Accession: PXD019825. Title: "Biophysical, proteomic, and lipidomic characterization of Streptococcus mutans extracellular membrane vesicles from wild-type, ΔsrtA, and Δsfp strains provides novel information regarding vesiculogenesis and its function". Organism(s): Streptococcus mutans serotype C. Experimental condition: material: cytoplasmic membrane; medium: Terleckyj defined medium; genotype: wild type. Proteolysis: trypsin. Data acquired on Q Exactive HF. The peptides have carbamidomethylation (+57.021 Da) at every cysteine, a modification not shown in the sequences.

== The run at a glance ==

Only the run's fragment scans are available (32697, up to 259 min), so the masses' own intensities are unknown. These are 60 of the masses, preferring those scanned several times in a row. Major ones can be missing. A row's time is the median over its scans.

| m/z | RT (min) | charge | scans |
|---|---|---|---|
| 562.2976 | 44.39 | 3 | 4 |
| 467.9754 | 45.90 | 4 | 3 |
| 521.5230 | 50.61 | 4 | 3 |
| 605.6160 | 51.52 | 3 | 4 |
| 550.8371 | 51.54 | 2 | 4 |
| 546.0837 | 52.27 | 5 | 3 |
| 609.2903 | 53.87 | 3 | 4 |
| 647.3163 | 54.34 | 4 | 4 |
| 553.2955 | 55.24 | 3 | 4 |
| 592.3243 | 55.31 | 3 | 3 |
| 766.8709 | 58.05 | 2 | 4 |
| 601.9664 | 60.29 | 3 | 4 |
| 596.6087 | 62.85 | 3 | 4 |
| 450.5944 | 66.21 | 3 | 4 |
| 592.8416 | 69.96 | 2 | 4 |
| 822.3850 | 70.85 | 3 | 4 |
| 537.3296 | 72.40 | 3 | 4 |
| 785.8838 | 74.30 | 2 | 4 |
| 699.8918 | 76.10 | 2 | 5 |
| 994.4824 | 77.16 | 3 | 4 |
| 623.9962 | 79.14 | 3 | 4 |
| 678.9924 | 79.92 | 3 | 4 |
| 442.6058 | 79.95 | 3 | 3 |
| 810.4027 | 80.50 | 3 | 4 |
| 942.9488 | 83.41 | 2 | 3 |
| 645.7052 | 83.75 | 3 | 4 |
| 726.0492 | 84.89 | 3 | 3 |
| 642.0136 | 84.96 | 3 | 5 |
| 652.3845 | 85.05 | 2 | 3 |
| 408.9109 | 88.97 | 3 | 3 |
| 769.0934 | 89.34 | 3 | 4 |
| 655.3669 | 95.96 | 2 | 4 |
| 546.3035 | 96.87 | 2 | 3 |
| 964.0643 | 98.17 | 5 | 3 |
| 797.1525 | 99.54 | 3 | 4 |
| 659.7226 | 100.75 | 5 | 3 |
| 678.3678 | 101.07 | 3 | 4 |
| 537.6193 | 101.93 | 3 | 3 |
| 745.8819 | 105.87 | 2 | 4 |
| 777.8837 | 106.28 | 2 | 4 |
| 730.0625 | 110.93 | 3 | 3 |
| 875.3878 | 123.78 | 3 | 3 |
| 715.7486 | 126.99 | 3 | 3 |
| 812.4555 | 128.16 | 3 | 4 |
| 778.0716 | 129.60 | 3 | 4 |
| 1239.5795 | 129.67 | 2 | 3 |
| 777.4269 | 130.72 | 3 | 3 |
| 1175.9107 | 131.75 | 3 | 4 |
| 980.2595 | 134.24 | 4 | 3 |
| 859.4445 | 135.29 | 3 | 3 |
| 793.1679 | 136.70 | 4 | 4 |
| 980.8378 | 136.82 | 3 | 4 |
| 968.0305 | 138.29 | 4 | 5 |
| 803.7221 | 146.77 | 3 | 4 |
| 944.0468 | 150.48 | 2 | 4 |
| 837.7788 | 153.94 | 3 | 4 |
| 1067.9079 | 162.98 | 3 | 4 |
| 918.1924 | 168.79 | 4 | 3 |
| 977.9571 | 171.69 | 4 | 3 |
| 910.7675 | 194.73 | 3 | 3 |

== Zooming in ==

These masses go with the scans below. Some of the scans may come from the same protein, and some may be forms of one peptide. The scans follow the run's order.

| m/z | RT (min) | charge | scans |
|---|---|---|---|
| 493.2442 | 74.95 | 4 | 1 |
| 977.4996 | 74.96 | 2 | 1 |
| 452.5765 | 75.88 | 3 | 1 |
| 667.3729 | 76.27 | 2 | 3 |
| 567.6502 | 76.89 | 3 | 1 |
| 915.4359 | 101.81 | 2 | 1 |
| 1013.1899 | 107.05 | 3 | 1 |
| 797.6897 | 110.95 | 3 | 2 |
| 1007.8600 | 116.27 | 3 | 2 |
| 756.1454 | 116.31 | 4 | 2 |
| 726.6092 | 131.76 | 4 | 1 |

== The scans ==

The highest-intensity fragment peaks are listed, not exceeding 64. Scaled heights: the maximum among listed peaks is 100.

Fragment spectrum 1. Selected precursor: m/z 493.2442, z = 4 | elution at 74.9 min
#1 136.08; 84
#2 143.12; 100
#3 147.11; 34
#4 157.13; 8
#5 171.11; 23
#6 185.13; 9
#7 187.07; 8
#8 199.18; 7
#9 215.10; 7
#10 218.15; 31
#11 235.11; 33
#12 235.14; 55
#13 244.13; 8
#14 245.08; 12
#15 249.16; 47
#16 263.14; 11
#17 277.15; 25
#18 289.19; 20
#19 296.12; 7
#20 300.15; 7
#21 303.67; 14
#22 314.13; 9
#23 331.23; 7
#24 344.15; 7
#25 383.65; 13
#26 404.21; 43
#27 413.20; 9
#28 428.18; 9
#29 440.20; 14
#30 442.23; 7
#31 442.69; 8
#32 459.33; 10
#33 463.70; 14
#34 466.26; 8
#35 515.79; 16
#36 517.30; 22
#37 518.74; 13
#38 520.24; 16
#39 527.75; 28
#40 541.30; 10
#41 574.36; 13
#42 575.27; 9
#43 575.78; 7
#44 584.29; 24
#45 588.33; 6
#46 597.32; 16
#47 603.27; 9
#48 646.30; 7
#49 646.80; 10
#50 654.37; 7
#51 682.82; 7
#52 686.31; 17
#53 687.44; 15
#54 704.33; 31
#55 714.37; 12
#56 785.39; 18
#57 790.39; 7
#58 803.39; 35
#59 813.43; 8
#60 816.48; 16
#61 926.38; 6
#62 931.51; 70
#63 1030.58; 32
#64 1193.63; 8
Peptide: unknown

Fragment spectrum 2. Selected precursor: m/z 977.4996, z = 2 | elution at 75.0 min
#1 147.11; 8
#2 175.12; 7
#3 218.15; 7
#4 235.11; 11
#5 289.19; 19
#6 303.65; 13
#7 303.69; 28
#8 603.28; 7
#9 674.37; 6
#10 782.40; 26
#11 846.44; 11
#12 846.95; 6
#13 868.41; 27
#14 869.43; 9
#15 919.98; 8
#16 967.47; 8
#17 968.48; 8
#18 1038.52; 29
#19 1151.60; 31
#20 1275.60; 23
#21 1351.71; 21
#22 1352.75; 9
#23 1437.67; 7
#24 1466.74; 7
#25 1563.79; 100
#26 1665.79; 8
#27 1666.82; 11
Peptide: DFKPDTVIAVGGGSALDAAK plus a sodium ion in place of a proton (+21.982 Da), site not determined
Confidence: 0.90
Peak annotations: 147.11 is y1+ | 218.15 is y2+ | 235.11 is a2+ | 289.19 is y3+ | 603.28 is b5+ | 782.40 is y17++ | 846.44 is y18++ | 868.41 is y10+ | 919.98 is y19++ | 967.47 is y11+ | 968.48 is parent-H2O++ | 1038.52 is y12+ | 1151.60 is y13+ | 1351.71 is y15+ | 1466.74 is y16+ | 1563.79 is y17+ | 1665.79 is b17+

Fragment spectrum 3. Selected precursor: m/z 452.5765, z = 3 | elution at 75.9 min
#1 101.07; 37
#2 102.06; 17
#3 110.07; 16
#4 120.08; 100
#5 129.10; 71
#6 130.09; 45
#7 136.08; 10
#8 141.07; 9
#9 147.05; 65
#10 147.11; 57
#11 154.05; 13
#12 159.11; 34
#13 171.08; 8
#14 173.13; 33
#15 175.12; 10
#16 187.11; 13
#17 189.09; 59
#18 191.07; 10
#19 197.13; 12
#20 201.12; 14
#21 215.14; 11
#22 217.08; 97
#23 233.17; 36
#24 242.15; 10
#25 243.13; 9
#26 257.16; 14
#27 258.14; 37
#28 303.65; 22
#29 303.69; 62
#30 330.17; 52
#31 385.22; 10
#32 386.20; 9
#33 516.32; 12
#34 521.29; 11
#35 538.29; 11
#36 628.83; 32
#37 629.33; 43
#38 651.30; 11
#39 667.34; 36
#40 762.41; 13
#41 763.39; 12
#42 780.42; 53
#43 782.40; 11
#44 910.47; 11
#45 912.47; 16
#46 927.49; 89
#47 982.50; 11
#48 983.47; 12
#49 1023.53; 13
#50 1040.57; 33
Peptide: VSELFLELQQK, carrying a sodium ion in place of a proton (+21.982 Da) at an undetermined site
Confidence: 0.90
Peak annotations: 101.07 is immonium Q | 102.06 is immonium E | 120.08 is immonium F | 129.10 is y1-H2O+ | 130.09 is y1-NH3+ | 147.11 is y1+ | 159.11 is a2+ | 187.11 is b2+ | 189.09 is int. SE-CO | 215.14 is int. EL-CO | 217.08 is int. SE | 242.15 is int. LQ | 243.13 is int. EL | 257.16 is y2-H2O+ | 258.14 is y2-NH3+ | 330.17 is int. SEL | 385.22 is y3-H2O+ | 386.20 is y3-NH3+ | 516.32 is y4+ | 628.83 is y10++ | 629.33 is y10++ 13C | 667.34 is y5+ | 762.41 is y6-H2O+ | 763.39 is y6-NH3+ | 780.42 is y6+ | 910.47 is y7-NH3+ | 927.49 is y7+ | 1023.53 is y8-NH3+ | 1040.57 is y8+

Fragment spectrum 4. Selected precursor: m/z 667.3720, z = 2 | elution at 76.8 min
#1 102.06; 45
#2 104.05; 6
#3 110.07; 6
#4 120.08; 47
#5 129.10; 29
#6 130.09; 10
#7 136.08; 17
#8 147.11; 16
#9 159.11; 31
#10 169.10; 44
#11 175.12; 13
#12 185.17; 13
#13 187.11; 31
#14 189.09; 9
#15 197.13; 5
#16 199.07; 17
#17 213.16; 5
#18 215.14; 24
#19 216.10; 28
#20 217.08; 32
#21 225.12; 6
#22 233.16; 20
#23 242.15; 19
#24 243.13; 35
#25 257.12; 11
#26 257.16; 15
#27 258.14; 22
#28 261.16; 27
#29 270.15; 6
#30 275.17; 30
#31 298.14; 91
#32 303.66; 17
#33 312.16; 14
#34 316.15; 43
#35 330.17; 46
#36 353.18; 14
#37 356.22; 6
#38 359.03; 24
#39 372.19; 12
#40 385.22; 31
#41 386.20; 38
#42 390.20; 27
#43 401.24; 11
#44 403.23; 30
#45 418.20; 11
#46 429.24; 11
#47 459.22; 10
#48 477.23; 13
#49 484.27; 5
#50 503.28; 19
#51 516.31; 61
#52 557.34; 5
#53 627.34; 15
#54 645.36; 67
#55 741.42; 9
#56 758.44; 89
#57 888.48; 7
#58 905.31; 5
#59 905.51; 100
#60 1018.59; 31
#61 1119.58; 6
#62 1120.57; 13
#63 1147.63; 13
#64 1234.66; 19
Compared with scan 3, this peptide measures about 21.98 Da lighter. Recurring here: scan 3's b2+, y1+ and y4+. Shifted by that mass: scan 3's y5+ to 645.36, y6+ to 758.44, y7+ to 905.51, y8+ to 1018.59.
Peptide: VSELFLELQQK
Confidence: 0.99
Peak annotations: 102.06 is immonium E | 120.08 is immonium F | 129.10 is y1-H2O+ | 130.09 is y1-NH3+ | 147.11 is y1+ | 159.11 is a2+ | 169.10 is b2-H2O+ | 187.11 is b2+ | 189.09 is int. SE-CO | 199.07 is int. SE-H2O | 215.14 is int. EL-CO | 217.08 is int. SE | 225.12 is int. EL-H2O | 233.16 is int. LF-CO | 242.15 is int. LQ | 243.13 is int. EL | 257.12 is int. QQ | 257.16 is y2-H2O+ | 258.14 is y2-NH3+ | 261.16 is int. LF | 275.17 is y2+ | 298.14 is b3-H2O+ | 312.16 is int. SEL-H2O | 316.15 is b3+ | 330.17 is int. SEL | 356.22 is int. LEL | 372.19 is int. ELF-H2O | 385.22 is y3-H2O+ | 386.20 is y3-NH3+ | 390.20 is int. ELF | 403.23 is y3+ | 477.23 is int. SELF | 484.27 is int. LELQ | 503.28 is int. ELFL | 516.31 is y4+ | 627.34 is y5-H2O+ | 645.36 is y5+ | 741.42 is y6-NH3+ | 758.44 is y6+ | 888.48 is y7-NH3+ | 905.51 is y7+ | 1018.59 is y8+ | 1147.63 is y9+ | 1234.66 is y10+

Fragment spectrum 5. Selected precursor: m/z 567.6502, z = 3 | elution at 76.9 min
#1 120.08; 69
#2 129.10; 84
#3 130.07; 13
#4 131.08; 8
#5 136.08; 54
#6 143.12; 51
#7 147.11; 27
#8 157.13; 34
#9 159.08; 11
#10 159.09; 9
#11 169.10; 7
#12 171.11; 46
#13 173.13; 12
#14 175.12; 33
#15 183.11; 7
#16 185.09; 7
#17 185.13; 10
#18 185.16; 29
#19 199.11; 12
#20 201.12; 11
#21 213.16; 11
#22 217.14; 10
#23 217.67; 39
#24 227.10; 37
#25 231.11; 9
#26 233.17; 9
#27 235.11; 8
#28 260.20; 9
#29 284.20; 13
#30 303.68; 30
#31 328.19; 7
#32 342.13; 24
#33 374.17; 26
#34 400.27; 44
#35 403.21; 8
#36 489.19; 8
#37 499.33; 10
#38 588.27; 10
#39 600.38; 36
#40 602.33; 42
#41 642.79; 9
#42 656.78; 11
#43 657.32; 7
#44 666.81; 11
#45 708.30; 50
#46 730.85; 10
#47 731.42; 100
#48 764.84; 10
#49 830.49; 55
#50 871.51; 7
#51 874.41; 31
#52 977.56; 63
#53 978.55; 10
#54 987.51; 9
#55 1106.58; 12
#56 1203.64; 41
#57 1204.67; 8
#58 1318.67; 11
Peptide: VAIVDPEFVMTVPKR
Confidence: 0.99
Peak annotations: 120.08 is immonium F | 143.12 is a2+ | 157.13 is int. AI-CO | 171.11 is b2+ | 173.13 is int. TV-CO | 175.12 is y1+ | 183.11 is int. TV-H2O | 185.13 is int. AI | 185.16 is int. IV-CO | 199.11 is int. PE-CO | 201.12 is int. TV | 213.16 is int. IV | 227.10 is int. PE | 231.11 is int. VM | 284.20 is b3+ | 328.19 is int. IVD | 342.13 is int. DPE | 374.17 is int. PEF | 400.27 is y3+ | 499.33 is y4+ | 600.38 is y5+ | 602.33 is y10++ | 731.42 is y6+ | 830.49 is y7+ | 977.56 is y8+ | 1106.58 is y9+ | 1203.64 is y10+ | 1318.67 is y11+

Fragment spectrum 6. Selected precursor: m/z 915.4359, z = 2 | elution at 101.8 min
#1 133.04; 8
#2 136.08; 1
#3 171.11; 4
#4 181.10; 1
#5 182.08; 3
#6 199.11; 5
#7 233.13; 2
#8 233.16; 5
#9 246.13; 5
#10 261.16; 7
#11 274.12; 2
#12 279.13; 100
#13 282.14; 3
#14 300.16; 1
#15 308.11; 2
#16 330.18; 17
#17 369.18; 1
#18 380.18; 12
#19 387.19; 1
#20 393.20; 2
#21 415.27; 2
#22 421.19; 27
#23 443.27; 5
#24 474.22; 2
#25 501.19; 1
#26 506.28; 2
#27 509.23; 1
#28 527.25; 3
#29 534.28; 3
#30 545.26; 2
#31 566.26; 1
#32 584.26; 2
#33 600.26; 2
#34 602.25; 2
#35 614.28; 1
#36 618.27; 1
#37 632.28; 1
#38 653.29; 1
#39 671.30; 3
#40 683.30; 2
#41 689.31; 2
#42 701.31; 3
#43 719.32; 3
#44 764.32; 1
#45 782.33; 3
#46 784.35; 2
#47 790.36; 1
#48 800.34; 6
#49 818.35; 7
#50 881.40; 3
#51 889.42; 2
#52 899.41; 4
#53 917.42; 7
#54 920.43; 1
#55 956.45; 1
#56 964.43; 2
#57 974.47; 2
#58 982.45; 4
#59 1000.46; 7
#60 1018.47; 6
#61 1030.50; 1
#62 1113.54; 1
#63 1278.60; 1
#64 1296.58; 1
Peptide: LFCIPTTSGTGSEVTPY
Confidence: 0.80
Peak annotations: 133.04 is immonium C(cam) | 136.08 is immonium Y | 171.11 is int. PT-CO | 181.10 is int. PT-H2O | 182.08 is y1+ | 199.11 is int. PT | 233.16 is a2+ | 246.13 is int. CI-CO | 261.16 is b2+ | 274.12 is int. CI | 279.13 is y2+ | 282.14 is int. PTT-H2O | 300.16 is int. PTT | 308.11 is int. FC | 380.18 is y3+ | 387.19 is int. PTTS | 393.20 is a3+ | 421.19 is b3+ | 506.28 is a4+ | 534.28 is b4+ | 545.26 is int. PTTSGT | 1296.58 is y13+

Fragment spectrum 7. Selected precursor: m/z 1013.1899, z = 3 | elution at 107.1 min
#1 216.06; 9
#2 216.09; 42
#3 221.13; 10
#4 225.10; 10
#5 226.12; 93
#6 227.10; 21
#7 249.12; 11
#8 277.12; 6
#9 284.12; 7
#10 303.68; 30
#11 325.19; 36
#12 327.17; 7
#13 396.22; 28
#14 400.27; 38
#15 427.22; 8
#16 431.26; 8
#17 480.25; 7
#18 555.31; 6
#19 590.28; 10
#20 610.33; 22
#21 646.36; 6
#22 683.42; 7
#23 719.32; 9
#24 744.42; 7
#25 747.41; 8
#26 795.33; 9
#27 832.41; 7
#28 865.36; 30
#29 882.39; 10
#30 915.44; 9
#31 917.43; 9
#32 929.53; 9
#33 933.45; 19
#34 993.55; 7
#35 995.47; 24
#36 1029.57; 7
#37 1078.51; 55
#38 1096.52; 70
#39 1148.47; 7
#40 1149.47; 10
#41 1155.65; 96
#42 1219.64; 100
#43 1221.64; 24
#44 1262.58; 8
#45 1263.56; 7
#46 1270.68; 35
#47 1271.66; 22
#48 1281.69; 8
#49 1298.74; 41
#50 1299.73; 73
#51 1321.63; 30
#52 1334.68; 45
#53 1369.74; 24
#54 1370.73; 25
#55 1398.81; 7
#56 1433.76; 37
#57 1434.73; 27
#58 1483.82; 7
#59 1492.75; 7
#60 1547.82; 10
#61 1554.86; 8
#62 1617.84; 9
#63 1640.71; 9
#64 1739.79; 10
Peptide: YPLTDYELTPQVAIVDPEFVM(+15.99)TVPKR
Confidence: 0.90
Peak annotations: 325.19 is int. PQV | 327.17 is int. TPQ | 396.22 is int. PQVA | 400.27 is y3+ | 427.22 is int. PLTD | 590.28 is b5+ | 610.33 is y10++ | 719.32 is int. PLTDYE | 747.41 is y6+ | 882.39 is b7+ | 993.55 is y8+ | 995.47 is b8+ | 1078.51 is b9-H2O+ | 1096.52 is b9+ | 1155.65 is y10-CH4SO+ | 1219.64 is y10+ | 1270.68 is y11-CH4SO+ | 1321.63 is b11+ | 1334.68 is y11+ | 1369.74 is y12-CH4SO+ | 1433.76 is y12+ | 1617.84 is y14+

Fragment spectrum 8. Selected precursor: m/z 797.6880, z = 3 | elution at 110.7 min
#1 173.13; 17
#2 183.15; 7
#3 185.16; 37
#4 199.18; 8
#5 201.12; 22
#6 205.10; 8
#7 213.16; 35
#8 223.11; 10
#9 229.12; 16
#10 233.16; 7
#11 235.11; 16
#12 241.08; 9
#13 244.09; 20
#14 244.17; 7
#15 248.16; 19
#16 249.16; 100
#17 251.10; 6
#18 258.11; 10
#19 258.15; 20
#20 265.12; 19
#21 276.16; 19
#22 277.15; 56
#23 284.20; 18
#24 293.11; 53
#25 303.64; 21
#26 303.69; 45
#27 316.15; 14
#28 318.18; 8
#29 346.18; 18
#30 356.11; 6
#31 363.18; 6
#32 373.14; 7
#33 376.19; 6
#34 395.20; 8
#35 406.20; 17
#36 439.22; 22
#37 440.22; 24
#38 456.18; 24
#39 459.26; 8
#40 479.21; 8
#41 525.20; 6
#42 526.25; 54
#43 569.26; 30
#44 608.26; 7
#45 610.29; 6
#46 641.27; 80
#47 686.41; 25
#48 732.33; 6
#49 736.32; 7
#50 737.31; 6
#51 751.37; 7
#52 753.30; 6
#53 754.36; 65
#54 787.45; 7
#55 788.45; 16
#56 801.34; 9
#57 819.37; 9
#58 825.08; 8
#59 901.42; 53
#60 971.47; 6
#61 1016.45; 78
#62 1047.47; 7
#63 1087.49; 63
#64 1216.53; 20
Peptide: YIYEYSLDQEADFLDSYEK
Confidence: 0.99
Peak annotations: 173.13 is int. SL-CO | 201.12 is int. SL | 223.11 is int. YS-CO | 229.12 is int. LD | 244.09 is int. DQ | 249.16 is a2+ | 251.10 is int. YS | 258.11 is int. QE | 258.15 is y2-H2O+ | 265.12 is int. YE-CO | 276.16 is y2+ | 277.15 is b2+ | 293.11 is int. YE | 316.15 is int. SLD | 373.14 is int. DQE | 376.19 is int. DFL | 406.20 is int. IYE | 439.22 is y3+ | 440.22 is b3+ | 456.18 is int. YEY | 526.25 is y4+ | 569.26 is b4+ | 641.27 is y5+ | 732.33 is b5+ | 754.36 is y6+ | 801.34 is b6-H2O+ | 819.37 is b6+ | 901.42 is y7+ | 1016.45 is y8+ | 1047.47 is b8+ | 1087.49 is y9+ | 1216.53 is y10+

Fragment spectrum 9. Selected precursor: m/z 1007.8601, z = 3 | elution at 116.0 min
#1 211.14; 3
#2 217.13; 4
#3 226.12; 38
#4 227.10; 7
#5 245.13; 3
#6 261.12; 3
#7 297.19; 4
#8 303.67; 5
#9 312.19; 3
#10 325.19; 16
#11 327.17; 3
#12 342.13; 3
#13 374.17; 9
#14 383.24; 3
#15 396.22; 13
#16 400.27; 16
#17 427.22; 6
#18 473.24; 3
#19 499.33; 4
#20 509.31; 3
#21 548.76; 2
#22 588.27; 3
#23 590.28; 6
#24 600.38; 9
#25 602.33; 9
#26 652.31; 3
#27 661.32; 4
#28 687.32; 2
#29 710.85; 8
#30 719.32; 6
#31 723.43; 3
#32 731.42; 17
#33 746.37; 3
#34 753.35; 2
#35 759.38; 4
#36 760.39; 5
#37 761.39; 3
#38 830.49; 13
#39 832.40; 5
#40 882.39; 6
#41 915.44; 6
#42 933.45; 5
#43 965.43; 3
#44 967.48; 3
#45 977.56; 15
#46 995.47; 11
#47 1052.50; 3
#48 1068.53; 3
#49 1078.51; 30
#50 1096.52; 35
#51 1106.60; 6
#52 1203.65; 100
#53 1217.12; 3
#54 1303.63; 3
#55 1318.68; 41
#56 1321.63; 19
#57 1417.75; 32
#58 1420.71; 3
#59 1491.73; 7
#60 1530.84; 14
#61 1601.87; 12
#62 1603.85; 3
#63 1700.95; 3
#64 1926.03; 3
Relative to scan 7, the neutral mass is about 15.99 Da lighter. The peaks in common include scan 7's b5+, b7+, b8+, b9+, b11+ and y3+. Shifted by that mass, divided by the ion's charge: that scan's y6+ to 731.42, y8+ to 977.56, y10+ to 1203.65, y10++ to 602.33, y11+ to 1318.68.
Peptide: YPLTDYELTPQVAIVDPEFVMTVPKR
Confidence: 0.85
Close rivals: PYLTDYELTPQVAIVDPEFVMTVPKR [0.10]
Peak annotations under the best match: 211.14 is int. PL | 226.12 is int. PQ | 227.10 is int. PE | 261.12 is b2+ | 312.19 is int. PLT | 325.19 is int. PQV | 327.17 is int. TPQ | 342.13 is int. DPE | 374.17 is int. PEF | 383.24 is y3-NH3+ | 396.22 is int. PQVA | 400.27 is y3+ | 427.22 is int. PLTD | 473.24 is int. PEFV | 499.33 is y4+ | 509.31 is int. PQVAI | 590.28 is b5+ | 600.38 is y5+ | 602.33 is y10++ | 719.32 is int. PLTDYE | 731.42 is y6+ | 753.35 is b6+ | 830.49 is y7+ | 882.39 is b7+ | 967.48 is a8+ | 977.56 is y8+ | 995.47 is b8+ | 1078.51 is b9-H2O+ | 1096.52 is b9+ | 1106.60 is y9+ | 1203.65 is y10+ | 1303.63 is b11-H2O+ | 1318.68 is y11+ | 1321.63 is b11+ | 1417.75 is y12+ | 1420.71 is b12+ | 1491.73 is b13+ | 1530.84 is y13+ | 1601.87 is y14+ | 1700.95 is y15+

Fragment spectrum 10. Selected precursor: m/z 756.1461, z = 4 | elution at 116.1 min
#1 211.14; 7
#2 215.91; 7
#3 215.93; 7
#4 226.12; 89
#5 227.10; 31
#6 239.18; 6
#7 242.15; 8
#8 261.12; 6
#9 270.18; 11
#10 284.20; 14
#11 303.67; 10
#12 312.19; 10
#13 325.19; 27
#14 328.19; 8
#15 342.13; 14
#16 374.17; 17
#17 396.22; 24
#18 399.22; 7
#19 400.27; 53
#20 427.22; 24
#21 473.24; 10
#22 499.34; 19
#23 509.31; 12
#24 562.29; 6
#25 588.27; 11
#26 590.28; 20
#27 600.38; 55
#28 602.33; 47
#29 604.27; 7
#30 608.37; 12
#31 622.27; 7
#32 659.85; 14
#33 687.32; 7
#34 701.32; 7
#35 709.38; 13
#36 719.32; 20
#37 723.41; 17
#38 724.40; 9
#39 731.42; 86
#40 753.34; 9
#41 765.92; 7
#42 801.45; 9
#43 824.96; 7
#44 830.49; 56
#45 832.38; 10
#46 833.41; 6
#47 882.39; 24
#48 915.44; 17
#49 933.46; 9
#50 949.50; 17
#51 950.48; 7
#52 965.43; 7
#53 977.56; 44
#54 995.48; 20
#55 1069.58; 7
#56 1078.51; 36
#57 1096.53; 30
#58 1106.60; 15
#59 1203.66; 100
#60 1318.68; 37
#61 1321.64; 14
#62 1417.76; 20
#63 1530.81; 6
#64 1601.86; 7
The same neutral mass as scan 9, in a different charge state and at about the same time. The peaks in common include scan 9's y7+, y8+, y9+, y10+, y10++, y11+, y12+ and y14+.
Peptide: YPLTDYELTPQVAIVDPEFVMTVPKR
Confidence: 0.99
Peak annotations: 211.14 is int. PL | 226.12 is int. PQ | 227.10 is int. PE | 261.12 is b2+ | 284.20 is int. VAI | 312.19 is int. PLT | 325.19 is int. PQV | 328.19 is int. IVD | 342.13 is int. DPE | 374.17 is int. PEF | 396.22 is int. PQVA | 399.22 is int. AIVD | 400.27 is y3+ | 427.22 is int. PLTD | 473.24 is int. PEFV | 499.34 is y4+ | 509.31 is int. PQVAI | 562.29 is a5+ | 590.28 is b5+ | 600.38 is y5+ | 602.33 is y10++ | 608.37 is int. PQVAIV | 659.85 is y11++ | 709.38 is y12++ | 719.32 is int. PLTDYE | 731.42 is y6+ | 753.34 is b6+ | 765.92 is y13++ | 801.45 is y14++ | 830.49 is y7+ | 882.39 is b7+ | 977.56 is y8+ | 995.48 is b8+ | 1078.51 is b9-H2O+ | 1096.53 is b9+ | 1106.60 is y9+ | 1203.66 is y10+ | 1318.68 is y11+ | 1321.64 is b11+ | 1417.76 is y12+ | 1601.86 is y14+

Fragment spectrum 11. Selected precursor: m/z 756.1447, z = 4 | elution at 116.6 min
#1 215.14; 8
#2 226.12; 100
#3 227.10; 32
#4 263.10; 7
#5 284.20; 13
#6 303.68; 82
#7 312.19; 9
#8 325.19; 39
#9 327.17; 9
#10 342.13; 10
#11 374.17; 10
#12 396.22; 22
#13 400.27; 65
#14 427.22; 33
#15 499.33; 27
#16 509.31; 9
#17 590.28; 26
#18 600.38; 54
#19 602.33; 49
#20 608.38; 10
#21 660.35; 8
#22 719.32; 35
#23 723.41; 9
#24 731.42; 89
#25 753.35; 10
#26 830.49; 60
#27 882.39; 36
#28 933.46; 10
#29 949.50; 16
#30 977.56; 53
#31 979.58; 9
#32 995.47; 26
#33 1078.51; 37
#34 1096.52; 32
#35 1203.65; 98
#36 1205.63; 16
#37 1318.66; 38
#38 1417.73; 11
Same precursor as scan 10. Shared peaks include that scan's y5+, y6+, y7+, y8+, y10+, y10++, y11+ and y12+.
Peptide: YPLTDYELTPQVAIVDPEFVMTVPKR
Confidence: 0.99
Peak annotations: 215.14 is int. LT | 226.12 is int. PQ | 227.10 is int. PE | 284.20 is int. VAI | 312.19 is int. PLT | 325.19 is int. PQV | 342.13 is int. DPE | 374.17 is int. PEF | 396.22 is int. PQVA | 400.27 is y3+ | 427.22 is int. PLTD | 499.33 is y4+ | 509.31 is int. PQVAI | 590.28 is b5+ | 600.38 is y5+ | 602.33 is y10++ | 608.38 is int. PQVAIV | 719.32 is int. PLTDYE | 731.42 is y6+ | 753.35 is b6+ | 830.49 is y7+ | 882.39 is b7+ | 977.56 is y8+ | 995.47 is b8+ | 1078.51 is b9-H2O+ | 1096.52 is b9+ | 1203.65 is y10+ | 1318.66 is y11+ | 1417.73 is y12+

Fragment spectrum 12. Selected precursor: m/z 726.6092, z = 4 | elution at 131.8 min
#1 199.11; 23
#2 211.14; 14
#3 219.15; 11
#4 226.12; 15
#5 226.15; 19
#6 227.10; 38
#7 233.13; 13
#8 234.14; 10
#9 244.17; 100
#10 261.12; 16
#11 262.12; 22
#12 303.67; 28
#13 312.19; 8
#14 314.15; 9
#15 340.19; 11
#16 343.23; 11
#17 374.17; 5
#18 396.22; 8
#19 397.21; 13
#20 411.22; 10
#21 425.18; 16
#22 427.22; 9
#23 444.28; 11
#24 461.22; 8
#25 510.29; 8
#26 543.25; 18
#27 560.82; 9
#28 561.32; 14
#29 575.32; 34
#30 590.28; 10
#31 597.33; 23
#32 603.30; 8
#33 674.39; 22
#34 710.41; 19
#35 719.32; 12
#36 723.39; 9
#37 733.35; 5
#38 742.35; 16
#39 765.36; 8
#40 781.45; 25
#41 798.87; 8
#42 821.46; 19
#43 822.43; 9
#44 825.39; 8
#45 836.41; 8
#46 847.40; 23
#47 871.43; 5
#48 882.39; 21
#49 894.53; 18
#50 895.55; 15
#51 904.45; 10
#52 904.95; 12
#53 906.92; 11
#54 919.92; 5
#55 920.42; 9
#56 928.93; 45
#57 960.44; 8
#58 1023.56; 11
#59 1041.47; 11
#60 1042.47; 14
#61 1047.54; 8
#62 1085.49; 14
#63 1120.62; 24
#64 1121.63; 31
Relative to scan 10, this peptide measures about 118.15 Da lighter. Recurring here: that scan's b2+, b5+ and b7+.
Peptide: YPLTDYELTPQVAIVDPEFVMTVPK plus a calcium ion in place of two protons (+37.947 Da), site not determined
Confidence: 0.90
Peak annotations: 226.15 is y2-H2O+ | 233.13 is a2+ | 244.17 is y2+ | 261.12 is b2+ | 312.19 is int. PLT | 343.23 is y3+ | 374.17 is int. PEF | 396.22 is int. PQVA | 427.22 is int. PLTD | 444.28 is y4+ | 575.32 is y5+ | 590.28 is b5+ | 674.39 is y6+ | 719.32 is int. PLTDYE | 733.35 is y13-H2O++ | 821.46 is y7+ | 882.39 is b7+ | 904.45 is y16++ | 904.95 is y16++ 13C | 1047.54 is y9+

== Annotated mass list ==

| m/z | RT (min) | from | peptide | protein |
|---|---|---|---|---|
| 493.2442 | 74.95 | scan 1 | unknown | - |
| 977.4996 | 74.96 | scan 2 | DFKPDTVIAVGGGSALDAAK, carrying a sodium ion in place of a proton (+21.982 Da) at an undetermined site | adhE |
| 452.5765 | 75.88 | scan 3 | VSELFLELQQK and a sodium ion in place of a proton (+21.982 Da), position not fixed by the fragments | adhE |
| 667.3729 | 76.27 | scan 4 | VSELFLELQQK | adhE |
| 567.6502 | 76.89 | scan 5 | VAIVDPEFVMTVPKR | adhE |
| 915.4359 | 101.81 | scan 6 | LFCIPTTSGTGSEVTPY (uncertain) | adhE, if the peptide is right |
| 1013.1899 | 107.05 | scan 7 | YPLTDYELTPQVAIVDPEFVM(+15.99)TVPKR | adhE |
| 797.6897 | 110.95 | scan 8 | YIYEYSLDQEADFLDSYEK | adhE |
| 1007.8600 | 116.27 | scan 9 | YPLTDYELTPQVAIVDPEFVMTVPKR | adhE |
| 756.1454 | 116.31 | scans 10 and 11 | YPLTDYELTPQVAIVDPEFVMTVPKR | adhE |
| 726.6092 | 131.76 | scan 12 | YPLTDYELTPQVAIVDPEFVMTVPK, carrying a calcium ion in place of two protons (+37.947 Da) at an undetermined site | adhE |

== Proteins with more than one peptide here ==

- Scans 2, 3, 4, 5, 7, 8, 9, 10, 11 and 12: 6 peptides of Aldehyde-alcohol dehydrogenase (adhE, A0AAX1K2M4). These scans cover residues 545-564, 568-597 and 644-669 of its 889 residues. Scan 6 may belong here too.